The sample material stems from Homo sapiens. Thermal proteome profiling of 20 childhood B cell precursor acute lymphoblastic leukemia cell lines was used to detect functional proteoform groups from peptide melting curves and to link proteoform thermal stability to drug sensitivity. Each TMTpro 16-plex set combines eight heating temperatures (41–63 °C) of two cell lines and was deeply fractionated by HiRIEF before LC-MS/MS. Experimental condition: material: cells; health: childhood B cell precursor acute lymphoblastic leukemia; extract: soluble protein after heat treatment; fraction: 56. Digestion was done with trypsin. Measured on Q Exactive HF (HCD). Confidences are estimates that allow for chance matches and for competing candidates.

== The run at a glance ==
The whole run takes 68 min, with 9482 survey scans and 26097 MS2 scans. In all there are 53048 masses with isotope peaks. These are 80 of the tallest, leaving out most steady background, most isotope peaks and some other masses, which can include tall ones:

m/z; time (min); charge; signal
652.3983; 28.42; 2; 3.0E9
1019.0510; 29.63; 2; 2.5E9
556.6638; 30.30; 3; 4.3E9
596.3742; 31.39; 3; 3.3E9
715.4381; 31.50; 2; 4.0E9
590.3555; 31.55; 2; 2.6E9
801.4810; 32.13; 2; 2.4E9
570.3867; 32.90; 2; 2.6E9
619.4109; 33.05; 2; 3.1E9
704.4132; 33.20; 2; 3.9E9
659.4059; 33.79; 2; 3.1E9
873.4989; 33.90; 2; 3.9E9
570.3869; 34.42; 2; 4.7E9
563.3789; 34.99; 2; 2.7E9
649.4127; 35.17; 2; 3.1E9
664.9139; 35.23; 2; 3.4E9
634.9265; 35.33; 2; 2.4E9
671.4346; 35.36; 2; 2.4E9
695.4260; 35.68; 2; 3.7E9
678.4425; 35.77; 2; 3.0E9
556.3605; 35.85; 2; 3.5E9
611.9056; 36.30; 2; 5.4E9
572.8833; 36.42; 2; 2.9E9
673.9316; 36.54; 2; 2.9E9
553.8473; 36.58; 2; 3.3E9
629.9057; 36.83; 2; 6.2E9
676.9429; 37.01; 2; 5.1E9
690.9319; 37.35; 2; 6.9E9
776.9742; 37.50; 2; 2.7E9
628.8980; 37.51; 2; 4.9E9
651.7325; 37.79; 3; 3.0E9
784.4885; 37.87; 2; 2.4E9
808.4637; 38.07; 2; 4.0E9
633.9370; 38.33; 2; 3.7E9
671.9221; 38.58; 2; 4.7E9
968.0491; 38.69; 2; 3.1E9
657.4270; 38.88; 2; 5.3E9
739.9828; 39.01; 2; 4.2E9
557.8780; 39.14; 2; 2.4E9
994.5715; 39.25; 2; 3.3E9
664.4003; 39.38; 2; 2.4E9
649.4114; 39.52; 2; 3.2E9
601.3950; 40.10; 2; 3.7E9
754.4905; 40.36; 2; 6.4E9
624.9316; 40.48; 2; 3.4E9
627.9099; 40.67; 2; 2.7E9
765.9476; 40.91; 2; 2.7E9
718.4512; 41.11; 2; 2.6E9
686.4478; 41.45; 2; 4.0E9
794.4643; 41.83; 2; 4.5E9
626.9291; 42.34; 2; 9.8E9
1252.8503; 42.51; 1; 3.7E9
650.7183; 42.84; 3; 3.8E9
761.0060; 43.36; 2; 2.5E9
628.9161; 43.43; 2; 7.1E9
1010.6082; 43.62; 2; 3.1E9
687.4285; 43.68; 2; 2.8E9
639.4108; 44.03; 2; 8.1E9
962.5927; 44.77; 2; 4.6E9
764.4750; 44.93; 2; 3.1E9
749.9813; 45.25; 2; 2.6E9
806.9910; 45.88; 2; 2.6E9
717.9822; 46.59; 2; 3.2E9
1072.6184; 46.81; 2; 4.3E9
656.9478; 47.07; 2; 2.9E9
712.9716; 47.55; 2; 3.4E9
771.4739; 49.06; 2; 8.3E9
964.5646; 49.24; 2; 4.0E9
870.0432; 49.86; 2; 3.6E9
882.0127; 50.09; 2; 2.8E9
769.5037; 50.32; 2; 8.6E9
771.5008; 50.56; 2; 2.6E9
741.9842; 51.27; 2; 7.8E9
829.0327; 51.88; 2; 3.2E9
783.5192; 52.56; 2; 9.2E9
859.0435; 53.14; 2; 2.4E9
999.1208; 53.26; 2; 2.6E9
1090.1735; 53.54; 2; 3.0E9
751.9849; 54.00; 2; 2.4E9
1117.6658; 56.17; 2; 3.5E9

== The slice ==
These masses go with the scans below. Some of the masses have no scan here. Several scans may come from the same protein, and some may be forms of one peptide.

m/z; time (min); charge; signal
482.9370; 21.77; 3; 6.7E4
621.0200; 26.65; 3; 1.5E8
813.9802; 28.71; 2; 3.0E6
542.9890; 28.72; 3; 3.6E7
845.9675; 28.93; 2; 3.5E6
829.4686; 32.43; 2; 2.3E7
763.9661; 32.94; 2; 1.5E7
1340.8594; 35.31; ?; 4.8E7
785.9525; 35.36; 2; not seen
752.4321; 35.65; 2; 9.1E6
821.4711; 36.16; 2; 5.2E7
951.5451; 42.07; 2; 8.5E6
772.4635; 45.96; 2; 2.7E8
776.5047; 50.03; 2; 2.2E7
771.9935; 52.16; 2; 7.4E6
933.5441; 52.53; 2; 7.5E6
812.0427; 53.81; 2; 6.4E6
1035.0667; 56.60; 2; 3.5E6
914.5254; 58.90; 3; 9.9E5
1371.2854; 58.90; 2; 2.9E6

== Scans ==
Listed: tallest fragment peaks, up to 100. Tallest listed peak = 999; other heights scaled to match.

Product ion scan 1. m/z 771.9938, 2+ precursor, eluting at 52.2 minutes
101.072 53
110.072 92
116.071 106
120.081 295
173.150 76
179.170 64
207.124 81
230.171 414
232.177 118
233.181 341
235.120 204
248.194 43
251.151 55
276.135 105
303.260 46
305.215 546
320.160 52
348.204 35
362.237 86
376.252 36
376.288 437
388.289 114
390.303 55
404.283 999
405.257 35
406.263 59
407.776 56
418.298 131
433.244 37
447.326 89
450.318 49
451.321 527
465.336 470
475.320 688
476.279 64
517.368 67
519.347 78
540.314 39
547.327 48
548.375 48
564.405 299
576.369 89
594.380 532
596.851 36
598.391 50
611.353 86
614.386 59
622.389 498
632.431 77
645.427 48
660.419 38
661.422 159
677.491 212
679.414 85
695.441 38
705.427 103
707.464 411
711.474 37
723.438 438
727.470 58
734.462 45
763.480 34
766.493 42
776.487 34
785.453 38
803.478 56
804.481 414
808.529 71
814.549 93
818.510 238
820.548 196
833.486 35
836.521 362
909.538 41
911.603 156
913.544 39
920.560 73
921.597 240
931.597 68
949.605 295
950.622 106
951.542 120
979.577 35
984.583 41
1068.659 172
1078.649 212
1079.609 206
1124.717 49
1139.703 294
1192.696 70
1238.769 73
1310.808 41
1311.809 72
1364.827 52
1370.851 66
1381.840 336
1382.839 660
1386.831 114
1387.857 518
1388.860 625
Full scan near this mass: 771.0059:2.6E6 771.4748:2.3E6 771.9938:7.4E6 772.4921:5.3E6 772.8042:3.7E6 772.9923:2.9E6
Putative IDs:
1) (+304.21)-VAFTLLE(+14.02)K(+304.21)	probable, 90%
Source protein: Synaptobrevin homolog YKT6 (YKT6, O15498)
Ion assignments: 120.081 = imm F, 305.215 = cleaved tag, 320.160 = int(AFT), 376.288 = a1, 404.283 = b1, 433.244 = int(AFTL), 447.326 = a2, 451.321 = y1, 475.320 = b2, 576.369 = y2-H2O, 594.380 = y2, 622.389 = b3, 695.441 = a4, 705.427 = b4-H2O, 707.464 = y3, 723.438 = b4, 763.480 = p-NH3++, 808.529 = a5, 818.510 = b5-H2O, 820.548 = y4, 836.521 = b5, 921.597 = y5, 931.597 = b6-H2O, 949.605 = b6, 1068.659 = y6, 1139.703 = y7

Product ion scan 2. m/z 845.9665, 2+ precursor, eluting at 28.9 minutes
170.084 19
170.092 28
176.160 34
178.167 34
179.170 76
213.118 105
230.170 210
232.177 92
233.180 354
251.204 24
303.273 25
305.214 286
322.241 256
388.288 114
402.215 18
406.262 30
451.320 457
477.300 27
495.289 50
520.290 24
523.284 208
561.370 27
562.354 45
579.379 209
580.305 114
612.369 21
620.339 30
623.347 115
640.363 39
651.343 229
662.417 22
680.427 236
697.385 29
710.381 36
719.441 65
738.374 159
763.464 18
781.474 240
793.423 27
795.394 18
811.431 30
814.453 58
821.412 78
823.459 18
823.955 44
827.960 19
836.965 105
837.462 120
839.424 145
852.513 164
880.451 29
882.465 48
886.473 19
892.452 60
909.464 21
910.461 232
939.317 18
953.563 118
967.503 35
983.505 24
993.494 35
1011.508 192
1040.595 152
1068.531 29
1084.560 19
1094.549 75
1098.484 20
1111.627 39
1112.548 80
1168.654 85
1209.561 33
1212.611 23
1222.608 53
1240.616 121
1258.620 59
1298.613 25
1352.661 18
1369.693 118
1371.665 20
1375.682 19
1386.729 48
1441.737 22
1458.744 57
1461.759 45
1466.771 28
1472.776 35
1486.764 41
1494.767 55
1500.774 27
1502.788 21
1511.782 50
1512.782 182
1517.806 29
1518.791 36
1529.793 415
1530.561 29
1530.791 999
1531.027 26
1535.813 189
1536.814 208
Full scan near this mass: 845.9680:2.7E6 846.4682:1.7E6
Putative IDs:
1) (+304.21)-W(+31.99)GASTATTQK(+304.21)	probable, 90%
Source protein: Apoptotic chromatin condensation inducer in the nucleus (ACIN1, Q9UKV3)
Ion assignments: 305.214 = cleaved tag, 451.320 = y1, 495.289 = a1, 523.284 = b1, 561.370 = y2-H2O, 562.354 = y2-NH3, 579.379 = y2, 580.305 = b2, 623.347 = a3, 651.343 = b3, 662.417 = y3-H2O, 680.427 = y3, 710.381 = a4, 738.374 = b4, 763.464 = y4-H2O, 781.474 = y4, 811.431 = a5, 821.412 = b5-H2O, 836.965 = p-H2O++, 837.462 = p-NH3++, 839.424 = b5, 852.513 = y5, 882.465 = a6, 892.452 = b6-H2O, 910.461 = b6, 953.563 = y6, 993.494 = b7-H2O, 1011.508 = b7, 1040.595 = y7, 1084.560 = a8, 1094.549 = b8-H2O, 1111.627 = y8, 1112.548 = b8, 1168.654 = y9, 1222.608 = b9-H2O, 1240.616 = b9

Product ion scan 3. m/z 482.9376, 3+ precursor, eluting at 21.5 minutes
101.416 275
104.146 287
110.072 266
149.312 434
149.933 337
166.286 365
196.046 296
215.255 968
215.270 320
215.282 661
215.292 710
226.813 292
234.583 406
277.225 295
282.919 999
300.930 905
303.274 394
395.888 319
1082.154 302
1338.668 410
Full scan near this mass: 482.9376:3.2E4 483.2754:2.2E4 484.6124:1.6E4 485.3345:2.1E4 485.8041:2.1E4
Putative IDs: no reliable match

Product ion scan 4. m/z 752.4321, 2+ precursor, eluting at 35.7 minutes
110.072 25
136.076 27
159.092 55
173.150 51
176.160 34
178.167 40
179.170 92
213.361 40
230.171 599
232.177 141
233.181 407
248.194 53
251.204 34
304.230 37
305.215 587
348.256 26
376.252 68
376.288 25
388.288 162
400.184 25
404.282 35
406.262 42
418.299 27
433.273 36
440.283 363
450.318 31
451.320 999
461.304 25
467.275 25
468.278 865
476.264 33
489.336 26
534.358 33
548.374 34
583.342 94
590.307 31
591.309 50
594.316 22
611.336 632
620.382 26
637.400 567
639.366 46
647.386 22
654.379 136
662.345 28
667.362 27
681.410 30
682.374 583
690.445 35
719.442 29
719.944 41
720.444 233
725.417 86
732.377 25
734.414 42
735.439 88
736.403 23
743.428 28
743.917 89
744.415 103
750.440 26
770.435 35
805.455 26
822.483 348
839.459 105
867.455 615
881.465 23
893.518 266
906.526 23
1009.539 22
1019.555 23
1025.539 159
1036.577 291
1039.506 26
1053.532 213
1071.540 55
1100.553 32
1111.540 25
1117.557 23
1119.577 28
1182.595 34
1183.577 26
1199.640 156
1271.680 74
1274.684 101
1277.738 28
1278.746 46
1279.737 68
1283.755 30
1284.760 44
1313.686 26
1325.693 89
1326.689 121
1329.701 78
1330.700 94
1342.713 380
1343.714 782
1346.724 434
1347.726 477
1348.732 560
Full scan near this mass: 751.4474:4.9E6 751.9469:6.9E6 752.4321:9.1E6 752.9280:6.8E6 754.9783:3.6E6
Putative IDs:
1) (+304.21)-YE(+14.02)AANWK(+304.21)	probable, 90%
Source protein: Proteasome subunit alpha type-6 (PSMA6, P60900)
Ion assignments: 136.076 = imm Y, 159.092 = imm W, 305.215 = cleaved tag, 400.184 = int(E(+14.02)AAN), 440.283 = a1, 451.320 = y1, 468.278 = b1, 583.342 = a2, 611.336 = b2, 637.400 = y2, 654.379 = a3, 682.374 = b3, 734.414 = y3-NH3, 743.428 = p-H2O++, 743.917 = p-NH3++, 744.415 = p-NH3++ isotope, 805.455 = y4-NH3, 822.483 = y4, 839.459 = a5, 867.455 = b5, 893.518 = y5, 1019.555 = y6-NH3, 1025.539 = a6, 1036.577 = y6, 1053.532 = b6

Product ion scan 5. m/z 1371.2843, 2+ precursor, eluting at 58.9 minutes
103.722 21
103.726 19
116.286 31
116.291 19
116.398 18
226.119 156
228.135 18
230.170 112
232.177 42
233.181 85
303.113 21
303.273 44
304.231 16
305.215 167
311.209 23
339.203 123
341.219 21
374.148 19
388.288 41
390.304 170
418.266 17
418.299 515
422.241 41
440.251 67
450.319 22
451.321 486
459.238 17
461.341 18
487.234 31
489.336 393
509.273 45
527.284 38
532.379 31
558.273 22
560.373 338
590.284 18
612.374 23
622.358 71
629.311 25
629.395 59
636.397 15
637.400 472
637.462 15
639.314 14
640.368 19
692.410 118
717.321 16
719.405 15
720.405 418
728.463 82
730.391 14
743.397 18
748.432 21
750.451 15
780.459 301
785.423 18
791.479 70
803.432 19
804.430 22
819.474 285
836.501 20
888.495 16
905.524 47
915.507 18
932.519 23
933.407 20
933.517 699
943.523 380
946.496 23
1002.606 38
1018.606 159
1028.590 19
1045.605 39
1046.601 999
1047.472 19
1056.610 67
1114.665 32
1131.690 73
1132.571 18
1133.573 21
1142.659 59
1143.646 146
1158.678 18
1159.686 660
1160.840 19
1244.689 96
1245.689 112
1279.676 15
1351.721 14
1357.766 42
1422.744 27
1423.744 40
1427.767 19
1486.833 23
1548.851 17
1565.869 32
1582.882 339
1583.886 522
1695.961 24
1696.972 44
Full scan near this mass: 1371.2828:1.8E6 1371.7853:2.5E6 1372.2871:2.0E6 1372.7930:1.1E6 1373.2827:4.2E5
Putative IDs:
1) (+304.21)-LAAC(+57.02)VNLIPQITSIYE(+14.02)WK(+304.21)	probable, 90%
Source protein: Protein CutA (CUTA, O60888)
Ion assignments: 226.119 = int(PQ), 228.135 = int(NL), 303.113 = int(AAC(+57.02)), 305.215 = cleaved tag, 339.203 = int(IPQ), 341.219 = int(NLI), 374.148 = int(C(+57.02)VN), 390.304 = a1, 418.299 = b1, 440.251 = int(PQIT), 451.321 = y1, 461.341 = a2, 487.234 = int(C(+57.02)VNL), 489.336 = b2, 527.284 = int(PQITS), 532.379 = a3, 560.373 = b3, 637.400 = y2, 640.368 = int(PQITSI), 692.410 = a4, 720.405 = b4, 780.459 = y3, 791.479 = a5, 819.474 = b5, 905.524 = a6, 915.507 = b6-H2O, 933.517 = b6, 943.523 = y4, 1018.606 = a7, 1028.590 = b7-H2O, 1046.601 = b7, 1056.610 = y5, 1131.690 = a8, 1142.659 = b8-NH3, 1143.646 = y6, 1159.686 = b8, 1244.689 = y7, 1245.689 = y7 isotope, 1357.766 = y8, 1565.869 = y10-NH3, 1582.882 = y10, 1583.886 = y10 isotope, 1695.961 = y11, 1696.972 = y11 isotope

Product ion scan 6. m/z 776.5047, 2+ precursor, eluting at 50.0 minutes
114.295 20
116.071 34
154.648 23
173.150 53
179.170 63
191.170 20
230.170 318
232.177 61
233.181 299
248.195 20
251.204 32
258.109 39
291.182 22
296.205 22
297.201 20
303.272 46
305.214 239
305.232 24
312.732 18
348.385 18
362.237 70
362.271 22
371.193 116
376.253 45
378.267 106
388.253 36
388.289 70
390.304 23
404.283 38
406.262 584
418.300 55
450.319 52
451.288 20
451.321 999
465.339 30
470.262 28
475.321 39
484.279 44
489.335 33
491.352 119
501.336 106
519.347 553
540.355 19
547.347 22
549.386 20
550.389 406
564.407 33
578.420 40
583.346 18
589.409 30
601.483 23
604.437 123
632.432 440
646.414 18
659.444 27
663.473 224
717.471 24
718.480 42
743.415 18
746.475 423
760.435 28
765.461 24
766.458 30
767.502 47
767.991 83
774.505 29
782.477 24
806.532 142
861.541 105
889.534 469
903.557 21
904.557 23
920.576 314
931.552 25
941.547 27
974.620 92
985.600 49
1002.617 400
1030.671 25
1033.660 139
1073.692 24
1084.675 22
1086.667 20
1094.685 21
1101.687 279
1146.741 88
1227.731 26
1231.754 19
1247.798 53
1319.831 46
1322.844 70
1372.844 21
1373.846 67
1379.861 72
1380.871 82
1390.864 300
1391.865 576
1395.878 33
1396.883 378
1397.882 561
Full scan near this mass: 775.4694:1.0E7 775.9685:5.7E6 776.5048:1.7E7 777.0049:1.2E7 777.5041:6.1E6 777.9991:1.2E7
Putative IDs:
1) (+304.21)-TLINE(+14.02)LVK(+304.21)	probable, 90%
Source protein: Cytoplasmic dynein 1 heavy chain 1 (DYNC1H1, Q14204)
Ion assignments: 258.109 = int(NE(+14.02)), 305.214 = cleaved tag, 371.193 = int(INE(+14.02)), 378.267 = a1, 406.262 = b1, 451.321 = y1, 470.262 = int(NE(+14.02)LV), 484.279 = int(LINE(+14.02)), 491.352 = a2, 501.336 = b2-H2O, 519.347 = b2, 550.389 = y2, 604.437 = a3, 632.432 = b3, 663.473 = y3, 718.480 = a4, 746.475 = b4, 767.502 = p-H2O++, 767.991 = p-NH3++, 806.532 = y4, 861.541 = a5, 889.534 = b5, 903.557 = y5-NH3, 904.557 = y5-NH3 isotope, 920.576 = y5, 974.620 = a6, 985.600 = b6-NH3, 1002.617 = b6, 1033.660 = y6, 1073.692 = a7, 1101.687 = b7, 1146.741 = y7

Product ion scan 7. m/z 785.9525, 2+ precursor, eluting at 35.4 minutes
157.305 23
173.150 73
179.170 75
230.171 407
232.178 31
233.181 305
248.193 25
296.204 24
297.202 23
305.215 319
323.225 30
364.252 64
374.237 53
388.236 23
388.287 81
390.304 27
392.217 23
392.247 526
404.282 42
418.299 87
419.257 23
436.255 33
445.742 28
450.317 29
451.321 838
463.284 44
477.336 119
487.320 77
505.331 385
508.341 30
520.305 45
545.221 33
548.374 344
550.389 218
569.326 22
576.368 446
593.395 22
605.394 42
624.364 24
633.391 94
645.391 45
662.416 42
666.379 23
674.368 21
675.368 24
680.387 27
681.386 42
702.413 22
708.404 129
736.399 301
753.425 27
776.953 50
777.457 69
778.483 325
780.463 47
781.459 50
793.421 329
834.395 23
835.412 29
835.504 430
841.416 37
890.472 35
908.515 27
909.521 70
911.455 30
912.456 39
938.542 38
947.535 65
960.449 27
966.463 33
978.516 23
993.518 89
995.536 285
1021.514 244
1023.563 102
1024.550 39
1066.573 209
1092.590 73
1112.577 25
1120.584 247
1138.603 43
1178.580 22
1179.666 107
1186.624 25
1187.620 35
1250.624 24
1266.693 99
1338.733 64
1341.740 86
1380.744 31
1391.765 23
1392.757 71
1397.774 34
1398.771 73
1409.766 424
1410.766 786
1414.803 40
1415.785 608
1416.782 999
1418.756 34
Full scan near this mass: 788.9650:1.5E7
Putative IDs:
1) (+304.21)-SLAC(+57.02)GPMVK(+304.21)	confident, 99%
Source protein: Cytoplasmic dynein 1 heavy chain 1 (DYNC1H1, Q14204)
Ion assignments: 305.215 = cleaved tag, 364.252 = a1, 392.247 = b1, 451.321 = y1, 477.336 = a2, 487.320 = b2-H2O, 505.331 = b2, 548.374 = a3, 550.389 = y2, 576.368 = b3, 708.404 = a4, 736.399 = b4, 776.953 = p-H2O++, 777.457 = p-H2O++ isotope, 778.483 = y4, 793.421 = b5, 835.504 = y5, 890.472 = b6, 978.516 = y6-NH3, 993.518 = a7, 995.536 = y6, 1021.514 = b7, 1066.573 = y7, 1092.590 = a8, 1120.584 = b8, 1179.666 = y8

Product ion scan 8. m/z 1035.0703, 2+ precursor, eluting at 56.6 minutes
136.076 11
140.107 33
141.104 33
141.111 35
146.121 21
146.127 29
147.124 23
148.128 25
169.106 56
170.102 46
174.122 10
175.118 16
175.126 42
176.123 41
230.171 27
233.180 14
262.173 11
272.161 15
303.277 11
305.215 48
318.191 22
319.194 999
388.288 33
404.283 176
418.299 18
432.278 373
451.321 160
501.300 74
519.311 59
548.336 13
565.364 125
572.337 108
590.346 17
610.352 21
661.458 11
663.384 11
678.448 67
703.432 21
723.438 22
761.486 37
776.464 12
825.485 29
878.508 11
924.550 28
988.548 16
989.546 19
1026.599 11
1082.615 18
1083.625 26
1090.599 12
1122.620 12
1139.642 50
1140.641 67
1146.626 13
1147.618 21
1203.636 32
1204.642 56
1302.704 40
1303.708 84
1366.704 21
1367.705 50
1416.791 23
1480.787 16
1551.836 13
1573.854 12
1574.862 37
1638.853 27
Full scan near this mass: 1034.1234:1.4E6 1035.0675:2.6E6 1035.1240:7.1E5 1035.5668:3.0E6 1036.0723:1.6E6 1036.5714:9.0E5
Putative IDs: no reliable match

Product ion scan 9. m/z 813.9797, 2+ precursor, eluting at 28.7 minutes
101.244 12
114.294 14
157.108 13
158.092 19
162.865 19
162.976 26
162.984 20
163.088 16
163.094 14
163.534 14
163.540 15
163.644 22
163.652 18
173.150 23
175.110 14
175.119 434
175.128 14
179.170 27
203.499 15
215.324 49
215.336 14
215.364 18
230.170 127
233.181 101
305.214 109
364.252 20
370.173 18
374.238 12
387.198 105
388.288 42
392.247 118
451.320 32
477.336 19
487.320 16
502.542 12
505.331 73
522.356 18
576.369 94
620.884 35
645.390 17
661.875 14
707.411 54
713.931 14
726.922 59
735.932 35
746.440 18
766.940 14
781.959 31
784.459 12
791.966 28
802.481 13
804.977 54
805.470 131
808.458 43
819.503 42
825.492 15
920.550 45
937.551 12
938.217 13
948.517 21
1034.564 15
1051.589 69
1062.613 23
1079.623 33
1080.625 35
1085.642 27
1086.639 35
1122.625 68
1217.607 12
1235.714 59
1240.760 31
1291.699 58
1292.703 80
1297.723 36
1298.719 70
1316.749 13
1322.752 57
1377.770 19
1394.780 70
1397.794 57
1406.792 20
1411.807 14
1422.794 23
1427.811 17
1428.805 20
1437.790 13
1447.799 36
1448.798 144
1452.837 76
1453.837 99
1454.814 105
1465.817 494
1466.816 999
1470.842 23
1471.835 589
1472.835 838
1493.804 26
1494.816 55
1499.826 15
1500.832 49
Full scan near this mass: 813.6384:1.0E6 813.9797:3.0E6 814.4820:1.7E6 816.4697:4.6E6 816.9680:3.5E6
Putative IDs:
1) (+304.21)-SLAMTK(+304.21)PDR	confident, 99%
Source protein: Cytoplasmic dynein 1 heavy chain 1 (DYNC1H1, Q14204)
Ion assignments: 157.108 = y1-H2O, 158.092 = y1-NH3, 175.119 = y1, 305.214 = cleaved tag, 364.252 = a1, 370.173 = y3-NH3, 387.198 = y3, 392.247 = b1, 477.336 = a2, 487.320 = b2-H2O, 505.331 = b2, 576.369 = b3, 620.884 = b6++, 645.390 = int(K(+304.21)PD), 707.411 = b4, 726.922 = b8++, 746.440 = int(TK(+304.21)PD), 802.481 = y4-NH3, 804.977 = p-H2O++, 805.470 = p-NH3++, 808.458 = b5, 819.503 = y4, 920.550 = y5, 1034.564 = y6-NH3, 1051.589 = y6, 1122.625 = y7, 1235.714 = y8, 1240.760 = b6, 1452.837 = b8, 1453.837 = b8 isotope

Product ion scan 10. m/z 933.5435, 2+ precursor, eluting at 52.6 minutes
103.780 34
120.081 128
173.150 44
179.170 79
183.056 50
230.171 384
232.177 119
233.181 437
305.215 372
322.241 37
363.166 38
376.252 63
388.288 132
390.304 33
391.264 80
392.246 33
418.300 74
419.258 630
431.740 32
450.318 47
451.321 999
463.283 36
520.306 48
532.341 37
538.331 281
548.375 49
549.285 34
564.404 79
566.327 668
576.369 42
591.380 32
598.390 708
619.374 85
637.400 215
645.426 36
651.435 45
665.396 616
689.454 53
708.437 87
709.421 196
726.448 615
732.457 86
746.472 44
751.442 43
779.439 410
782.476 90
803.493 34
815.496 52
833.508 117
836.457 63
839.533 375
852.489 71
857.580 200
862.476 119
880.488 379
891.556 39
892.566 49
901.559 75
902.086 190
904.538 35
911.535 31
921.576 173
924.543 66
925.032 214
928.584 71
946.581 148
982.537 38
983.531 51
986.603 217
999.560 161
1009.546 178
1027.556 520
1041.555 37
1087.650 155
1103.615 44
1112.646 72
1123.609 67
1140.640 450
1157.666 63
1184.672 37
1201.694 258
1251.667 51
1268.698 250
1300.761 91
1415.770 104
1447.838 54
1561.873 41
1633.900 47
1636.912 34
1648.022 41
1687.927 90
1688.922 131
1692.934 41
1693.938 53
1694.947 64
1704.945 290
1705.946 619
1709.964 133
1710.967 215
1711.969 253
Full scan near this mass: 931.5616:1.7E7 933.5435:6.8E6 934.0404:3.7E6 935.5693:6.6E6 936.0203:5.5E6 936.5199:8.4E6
Putative IDs:
1) (+304.21)-NFVNTFIQFK(+304.21)	confident, 99%
Source protein: Testis-specific chromodomain protein Y 1 (CDY1, Q9Y6F8) (or a close relative)
Ion assignments: 120.081 = imm F, 305.215 = cleaved tag, 363.166 = int(NTF), 391.264 = a1, 419.258 = b1, 451.321 = y1, 538.331 = a2, 566.327 = b2, 598.390 = y2, 637.400 = a3, 665.396 = b3, 708.437 = y3-H2O, 709.421 = y3-NH3, 726.448 = y3, 751.442 = a4, 779.439 = b4, 839.533 = y4, 852.489 = a5, 862.476 = b5-H2O, 880.488 = b5, 924.543 = p-H2O++, 925.032 = p-NH3++, 986.603 = y5, 999.560 = a6, 1009.546 = b6-H2O, 1027.556 = b6, 1087.650 = y6, 1112.646 = a7, 1123.609 = b7-NH3, 1140.640 = b7, 1184.672 = y7-NH3, 1201.694 = y7, 1251.667 = b8-NH3, 1268.698 = b8, 1300.761 = y8, 1415.770 = b9, 1447.838 = y9

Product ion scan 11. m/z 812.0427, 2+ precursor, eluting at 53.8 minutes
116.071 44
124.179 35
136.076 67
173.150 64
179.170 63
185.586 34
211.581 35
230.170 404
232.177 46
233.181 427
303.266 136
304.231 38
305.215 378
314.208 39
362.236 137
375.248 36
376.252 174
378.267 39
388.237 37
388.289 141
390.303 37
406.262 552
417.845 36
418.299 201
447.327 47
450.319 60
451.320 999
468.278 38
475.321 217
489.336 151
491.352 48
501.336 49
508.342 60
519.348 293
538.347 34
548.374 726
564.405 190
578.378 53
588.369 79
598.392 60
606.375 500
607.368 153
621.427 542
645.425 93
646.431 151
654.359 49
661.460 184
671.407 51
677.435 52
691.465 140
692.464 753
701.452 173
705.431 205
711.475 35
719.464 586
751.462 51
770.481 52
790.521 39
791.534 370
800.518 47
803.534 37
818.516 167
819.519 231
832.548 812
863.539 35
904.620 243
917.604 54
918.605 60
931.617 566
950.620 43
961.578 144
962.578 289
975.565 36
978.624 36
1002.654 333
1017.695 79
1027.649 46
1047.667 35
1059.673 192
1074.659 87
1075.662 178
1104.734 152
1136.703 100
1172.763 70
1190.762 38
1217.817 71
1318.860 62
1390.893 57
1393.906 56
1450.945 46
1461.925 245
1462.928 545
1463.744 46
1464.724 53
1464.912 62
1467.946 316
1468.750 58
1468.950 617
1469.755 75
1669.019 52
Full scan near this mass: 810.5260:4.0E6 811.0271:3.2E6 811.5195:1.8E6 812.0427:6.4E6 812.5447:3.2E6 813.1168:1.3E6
Putative IDs:
1) (+304.21)-TISLLVAGLK(+304.21)	confident, 99%
Source protein: Cytoplasmic dynein 1 heavy chain 1 (DYNC1H1, Q14204)
Ion assignments: 305.215 = cleaved tag, 314.208 = int(ISL), 378.267 = a1, 406.262 = b1, 451.320 = y1, 491.352 = a2, 501.336 = b2-H2O, 519.348 = b2, 564.405 = y2, 588.369 = b3-H2O, 606.375 = b3, 621.427 = y3, 691.465 = a4, 692.464 = y4, 701.452 = b4-H2O, 719.464 = b4, 791.534 = y5, 803.534 = p-NH3++, 832.548 = b5, 904.620 = y6, 931.617 = b6, 1002.654 = b7, 1017.695 = y7, 1059.673 = b8, 1104.734 = y8, 1172.763 = b9, 1217.817 = y9

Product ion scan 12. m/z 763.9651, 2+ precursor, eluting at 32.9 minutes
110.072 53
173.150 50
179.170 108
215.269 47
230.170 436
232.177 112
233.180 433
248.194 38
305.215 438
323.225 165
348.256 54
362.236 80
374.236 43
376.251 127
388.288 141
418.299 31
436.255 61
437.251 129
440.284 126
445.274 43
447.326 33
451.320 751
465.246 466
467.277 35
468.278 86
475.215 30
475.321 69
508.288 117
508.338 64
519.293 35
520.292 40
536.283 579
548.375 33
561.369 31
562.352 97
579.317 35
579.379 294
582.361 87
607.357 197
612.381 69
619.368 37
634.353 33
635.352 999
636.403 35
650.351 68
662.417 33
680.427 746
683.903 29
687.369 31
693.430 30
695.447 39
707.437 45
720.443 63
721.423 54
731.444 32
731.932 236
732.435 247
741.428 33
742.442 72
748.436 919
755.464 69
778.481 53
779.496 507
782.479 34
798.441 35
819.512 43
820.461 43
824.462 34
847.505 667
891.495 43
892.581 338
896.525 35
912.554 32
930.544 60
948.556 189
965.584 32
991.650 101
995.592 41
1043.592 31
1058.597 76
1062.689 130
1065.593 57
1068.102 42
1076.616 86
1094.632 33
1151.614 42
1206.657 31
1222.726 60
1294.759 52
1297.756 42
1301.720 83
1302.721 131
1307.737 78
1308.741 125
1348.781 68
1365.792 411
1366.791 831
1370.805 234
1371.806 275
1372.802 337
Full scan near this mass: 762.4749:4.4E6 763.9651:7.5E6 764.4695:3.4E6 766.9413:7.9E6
Putative IDs:
1) (+304.21)-C(+57.02)AVIVTQK(+304.21)	confident, 99%
Source protein: Proteasome subunit alpha type-6 (PSMA6, P60900)
Ion assignments: 305.215 = cleaved tag, 437.251 = a1, 451.320 = y1, 465.246 = b1, 508.288 = a2, 536.283 = b2, 561.369 = y2-H2O, 562.352 = y2-NH3, 579.379 = y2, 607.357 = a3, 635.352 = b3, 662.417 = y3-H2O, 680.427 = y3, 720.443 = a4, 748.436 = b4, 779.496 = y4, 819.512 = a5, 847.505 = b5, 892.581 = y5, 930.544 = b6-H2O, 948.556 = b6, 991.650 = y6, 1058.597 = b7-H2O, 1062.689 = y7, 1076.616 = b7

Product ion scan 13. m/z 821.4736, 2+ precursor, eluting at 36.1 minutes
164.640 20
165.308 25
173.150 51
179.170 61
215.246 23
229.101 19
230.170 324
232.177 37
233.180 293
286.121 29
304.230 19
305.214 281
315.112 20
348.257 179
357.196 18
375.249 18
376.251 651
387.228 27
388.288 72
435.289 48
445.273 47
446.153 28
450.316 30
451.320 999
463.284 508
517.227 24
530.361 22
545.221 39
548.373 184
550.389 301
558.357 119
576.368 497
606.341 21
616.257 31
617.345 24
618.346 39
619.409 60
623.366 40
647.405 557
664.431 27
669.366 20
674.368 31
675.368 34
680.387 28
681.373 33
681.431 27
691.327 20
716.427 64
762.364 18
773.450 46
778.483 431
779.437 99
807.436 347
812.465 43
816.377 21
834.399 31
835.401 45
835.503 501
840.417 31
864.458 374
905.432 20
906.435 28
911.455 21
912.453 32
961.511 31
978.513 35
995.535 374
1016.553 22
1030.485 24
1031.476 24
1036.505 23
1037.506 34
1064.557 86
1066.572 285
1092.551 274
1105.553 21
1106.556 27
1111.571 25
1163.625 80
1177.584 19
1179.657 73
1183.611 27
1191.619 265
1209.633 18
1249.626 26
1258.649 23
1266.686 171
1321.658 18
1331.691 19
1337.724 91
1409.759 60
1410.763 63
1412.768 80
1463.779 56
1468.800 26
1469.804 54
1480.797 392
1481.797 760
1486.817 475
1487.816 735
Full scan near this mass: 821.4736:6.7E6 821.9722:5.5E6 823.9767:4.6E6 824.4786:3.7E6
Relative to scan 7, this peptide measures about 71.04 Da heavier. The peaks in common include that scan's y1, y2, y4, y5, y6, y7 and y8. Shifted by that mass: that scan's b1 to 463.284 (b2 here), b2 to 576.368 (b3 here), b3 to 647.405 (b4 here), b4 to 807.436 (b5 here), b5 to 864.458 (b6 here).
Putative IDs:
1) (+304.21)-ASLAC(+57.02)GPMVK(+304.21)	confident, 99%
Source protein: Cytoplasmic dynein 1 heavy chain 1 (DYNC1H1, Q14204)
Ion assignments: 229.101 = int(PM), 286.121 = int(GPM), 305.214 = cleaved tag, 315.112 = int(C(+57.02)GP), 348.257 = a1, 376.251 = b1, 435.289 = a2, 445.273 = b2-H2O, 446.153 = int(C(+57.02)GPM), 451.320 = y1, 463.284 = b2, 548.373 = a3, 550.389 = y2, 558.357 = b3-H2O, 576.368 = b3, 619.409 = a4, 647.405 = b4, 681.431 = y3, 778.483 = y4, 779.437 = a5, 807.436 = b5, 812.465 = p-H2O++, 835.503 = y5, 864.458 = b6, 961.511 = b7, 978.513 = y6-NH3, 995.535 = y6, 1064.557 = a8, 1066.572 = y7, 1092.551 = b8, 1163.625 = a9, 1179.657 = y8, 1191.619 = b9, 1266.686 = y9

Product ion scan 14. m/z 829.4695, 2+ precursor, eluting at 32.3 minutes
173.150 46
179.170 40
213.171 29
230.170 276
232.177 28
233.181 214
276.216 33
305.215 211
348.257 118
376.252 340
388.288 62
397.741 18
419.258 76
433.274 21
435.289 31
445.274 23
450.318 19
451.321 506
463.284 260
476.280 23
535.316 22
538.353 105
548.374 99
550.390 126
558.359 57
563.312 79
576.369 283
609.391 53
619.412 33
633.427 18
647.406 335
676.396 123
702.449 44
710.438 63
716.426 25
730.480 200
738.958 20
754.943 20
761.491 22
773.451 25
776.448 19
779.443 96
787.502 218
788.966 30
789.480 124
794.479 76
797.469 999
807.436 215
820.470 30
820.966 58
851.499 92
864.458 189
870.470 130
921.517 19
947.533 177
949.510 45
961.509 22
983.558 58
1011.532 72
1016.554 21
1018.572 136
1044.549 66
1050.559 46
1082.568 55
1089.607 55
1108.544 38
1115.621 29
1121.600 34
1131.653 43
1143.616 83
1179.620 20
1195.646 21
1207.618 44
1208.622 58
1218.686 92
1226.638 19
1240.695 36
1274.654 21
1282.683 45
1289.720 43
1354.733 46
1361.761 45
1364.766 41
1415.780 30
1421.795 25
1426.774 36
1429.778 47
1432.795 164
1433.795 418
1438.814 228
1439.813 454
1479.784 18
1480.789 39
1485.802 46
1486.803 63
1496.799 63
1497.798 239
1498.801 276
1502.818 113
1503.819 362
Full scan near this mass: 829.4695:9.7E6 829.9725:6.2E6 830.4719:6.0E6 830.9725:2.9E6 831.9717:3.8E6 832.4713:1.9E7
Against scan 13, this peptide measures about 15.99 Da heavier. The peaks in common include that scan's b2, b3, b4, b5, b6, b7, y1 and y2. Shifted by that mass: scan 13's b8 to 1108.544, b9 to 1207.618, y4 to 794.479, y5 to 851.499, y6 to 1011.532.
Putative IDs:
1) (+304.21)-ASLAC(+57.02)GPM(+15.99)VK(+304.21)	confident, 99%
Source protein: Cytoplasmic dynein 1 heavy chain 1 (DYNC1H1, Q14204)
Ion assignments: 305.215 = cleaved tag, 348.257 = a1, 376.252 = b1, 435.289 = a2, 445.274 = b2-H2O, 451.321 = y1, 463.284 = b2, 548.374 = a3, 550.390 = y2, 558.359 = b3-H2O, 576.369 = b3, 619.412 = a4, 633.427 = y3-CH4SO, 647.406 = b4, 730.480 = y4-CH4SO, 779.443 = a5, 787.502 = y5-CH4SO, 794.479 = y4, 797.469 = p-CH4SO++, 807.436 = b5, 820.470 = p-H2O++, 820.966 = p-H2O++ isotope, 851.499 = y5, 864.458 = b6, 947.533 = y6-CH4SO, 961.509 = b7, 1011.532 = y6, 1018.572 = y7-CH4SO, 1044.549 = b8-CH4SO, 1082.568 = y7, 1108.544 = b8, 1131.653 = y8-CH4SO, 1143.616 = b9-CH4SO, 1179.620 = a9, 1195.646 = y8, 1207.618 = b9, 1218.686 = y9-CH4SO, 1282.683 = y9
Likely interfering peptide: (+304.21)-NGSLIC(+57.02)TASK(+304.21), 2+, precursor 829.97. Ions: 476.280 = b2, 538.353 = y2, 563.312 = b3, 609.391 = y3, 676.396 = b4, 710.438 = y4, 789.480 = b5, 870.470 = y5, 949.510 = b6, 983.558 = y6, 1050.559 = b7, 1121.600 = b8, 1208.622 = b9, 1240.695 = y9

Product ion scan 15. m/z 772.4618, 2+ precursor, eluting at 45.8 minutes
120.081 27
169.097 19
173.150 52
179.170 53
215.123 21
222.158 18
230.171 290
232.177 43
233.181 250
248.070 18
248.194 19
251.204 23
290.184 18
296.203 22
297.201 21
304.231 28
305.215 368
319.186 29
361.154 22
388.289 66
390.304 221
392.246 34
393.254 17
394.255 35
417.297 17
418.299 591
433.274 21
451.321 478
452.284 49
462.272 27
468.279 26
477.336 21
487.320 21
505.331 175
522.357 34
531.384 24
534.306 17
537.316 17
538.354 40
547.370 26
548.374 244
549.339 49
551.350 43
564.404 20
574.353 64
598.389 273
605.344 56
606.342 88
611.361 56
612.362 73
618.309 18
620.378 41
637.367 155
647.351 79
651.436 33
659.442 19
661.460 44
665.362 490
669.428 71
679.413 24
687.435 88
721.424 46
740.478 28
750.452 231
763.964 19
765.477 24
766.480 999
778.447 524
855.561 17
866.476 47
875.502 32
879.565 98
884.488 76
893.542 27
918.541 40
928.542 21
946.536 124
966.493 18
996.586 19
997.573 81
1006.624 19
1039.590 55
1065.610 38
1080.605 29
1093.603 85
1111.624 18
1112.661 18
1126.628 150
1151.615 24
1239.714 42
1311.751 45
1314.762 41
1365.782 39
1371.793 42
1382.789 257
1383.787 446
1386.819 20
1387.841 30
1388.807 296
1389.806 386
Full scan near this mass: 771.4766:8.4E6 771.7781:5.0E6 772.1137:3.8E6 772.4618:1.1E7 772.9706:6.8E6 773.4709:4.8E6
Putative IDs:
1) (+304.21)-LSC(+57.02)LPAFK(+304.21)	confident, 99%
Source protein: Cytoplasmic dynein 1 heavy chain 1 (DYNC1H1, Q14204)
Ion assignments: 120.081 = imm F, 169.097 = int(PA), 248.070 = int(SC(+57.02)), 305.215 = cleaved tag, 361.154 = int(SC(+57.02)L), 390.304 = a1, 418.299 = b1, 451.321 = y1, 477.336 = a2, 487.320 = b2-H2O, 505.331 = b2, 598.389 = y2, 637.367 = a3, 647.351 = b3-H2O, 665.362 = b3, 669.428 = y3, 750.452 = a4, 766.480 = y4, 778.447 = b4, 875.502 = b5, 879.565 = y5, 918.541 = a6, 946.536 = b6, 1039.590 = y6, 1065.610 = a7, 1093.603 = b7, 1126.628 = y7

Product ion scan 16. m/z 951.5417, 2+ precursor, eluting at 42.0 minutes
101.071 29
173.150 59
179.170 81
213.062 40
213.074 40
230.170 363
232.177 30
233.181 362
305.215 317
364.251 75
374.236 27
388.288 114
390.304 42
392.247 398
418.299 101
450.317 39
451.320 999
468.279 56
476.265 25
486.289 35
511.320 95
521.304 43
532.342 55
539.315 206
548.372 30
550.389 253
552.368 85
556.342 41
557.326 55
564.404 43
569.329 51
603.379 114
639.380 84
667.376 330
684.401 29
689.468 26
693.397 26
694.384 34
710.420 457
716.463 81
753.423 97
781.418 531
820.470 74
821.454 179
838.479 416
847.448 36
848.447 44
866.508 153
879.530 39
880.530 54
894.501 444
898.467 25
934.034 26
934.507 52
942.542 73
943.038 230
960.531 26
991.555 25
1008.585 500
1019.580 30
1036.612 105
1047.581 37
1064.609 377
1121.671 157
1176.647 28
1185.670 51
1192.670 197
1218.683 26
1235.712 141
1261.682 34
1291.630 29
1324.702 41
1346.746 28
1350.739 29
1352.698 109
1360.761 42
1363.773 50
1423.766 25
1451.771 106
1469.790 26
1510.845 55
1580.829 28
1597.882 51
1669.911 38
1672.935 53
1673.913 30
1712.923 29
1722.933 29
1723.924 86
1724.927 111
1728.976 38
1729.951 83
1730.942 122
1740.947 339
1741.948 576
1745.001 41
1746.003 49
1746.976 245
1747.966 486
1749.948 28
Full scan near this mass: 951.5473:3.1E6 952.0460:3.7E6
Putative IDs:
1) (+304.21)-SFQNLGIQC(+57.02)VK(+304.21)	confident, 99%
Source protein: Transcription factor p65 (RELA, Q04206)
Ion assignments: 101.071 = imm Q, 305.215 = cleaved tag, 364.251 = a1, 392.247 = b1, 451.320 = y1, 511.320 = a2, 521.304 = b2-H2O, 539.315 = b2, 550.389 = y2, 639.380 = a3, 667.376 = b3, 693.397 = y3-NH3, 710.420 = y3, 753.423 = a4, 781.418 = b4, 820.470 = y4-H2O, 821.454 = y4-NH3, 838.479 = y4, 866.508 = a5, 894.501 = b5, 942.542 = p-H2O++, 943.038 = p-NH3++, 991.555 = y6-NH3, 1008.585 = y6, 1036.612 = a7, 1047.581 = b7-NH3, 1064.609 = b7, 1121.671 = y7, 1192.670 = b8, 1218.683 = y8-NH3, 1235.712 = y8, 1324.702 = a9, 1346.746 = y9-NH3, 1352.698 = b9, 1363.773 = y9, 1423.766 = a10, 1451.771 = b10, 1510.845 = y10

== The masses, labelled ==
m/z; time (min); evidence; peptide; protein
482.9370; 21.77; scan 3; no label; -
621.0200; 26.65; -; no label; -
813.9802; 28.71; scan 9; (+304.21)-SLAMTK(+304.21)PDR; DYNC1H1
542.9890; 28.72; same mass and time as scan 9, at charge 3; (+304.21)-SLAMTK(+304.21)PDR; DYNC1H1
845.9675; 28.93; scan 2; (+304.21)-W(+31.99)GASTATTQK(+304.21); ACIN1
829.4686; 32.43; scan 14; (+304.21)-ASLAC(+57.02)GPM(+15.99)VK(+304.21); DYNC1H1
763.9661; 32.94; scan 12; (+304.21)-C(+57.02)AVIVTQK(+304.21); PSMA6
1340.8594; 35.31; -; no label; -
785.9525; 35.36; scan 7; (+304.21)-SLAC(+57.02)GPMVK(+304.21); DYNC1H1
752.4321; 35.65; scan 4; (+304.21)-YE(+14.02)AANWK(+304.21); PSMA6
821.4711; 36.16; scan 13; (+304.21)-ASLAC(+57.02)GPMVK(+304.21); DYNC1H1
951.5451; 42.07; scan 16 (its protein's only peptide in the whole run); (+304.21)-SFQNLGIQC(+57.02)VK(+304.21); RELA (rests on one peptide)
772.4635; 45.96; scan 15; (+304.21)-LSC(+57.02)LPAFK(+304.21); DYNC1H1
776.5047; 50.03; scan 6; (+304.21)-TLINE(+14.02)LVK(+304.21); DYNC1H1
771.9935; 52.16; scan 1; (+304.21)-VAFTLLE(+14.02)K(+304.21); YKT6
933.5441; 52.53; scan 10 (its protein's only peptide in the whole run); (+304.21)-NFVNTFIQFK(+304.21); CDY1 (or a close relative) (rests on one peptide)
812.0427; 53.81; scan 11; (+304.21)-TISLLVAGLK(+304.21); DYNC1H1
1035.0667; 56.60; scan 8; no label; -
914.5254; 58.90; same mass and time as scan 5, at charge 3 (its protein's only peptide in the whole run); (+304.21)-LAAC(+57.02)VNLIPQITSIYE(+14.02)WK(+304.21); CUTA (rests on one peptide)
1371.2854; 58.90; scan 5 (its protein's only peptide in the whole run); (+304.21)-LAAC(+57.02)VNLIPQITSIYE(+14.02)WK(+304.21); CUTA (rests on one peptide)

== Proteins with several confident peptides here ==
- Scans 4 and 12: 2 peptides of Proteasome subunit alpha type-6 (PSMA6, P60900). These scans cover residues 47-54 and 96-102 of its 246 residues.
- Scans 6, 7, 9, 11, 13, 14 and 15: 6 peptides of Cytoplasmic dynein 1 heavy chain 1 (DYNC1H1, Q14204). These scans cover residues 800-809, 2038-2046, 3385-3394, 3938-3945 and 4450-4457 of its 4646 residues.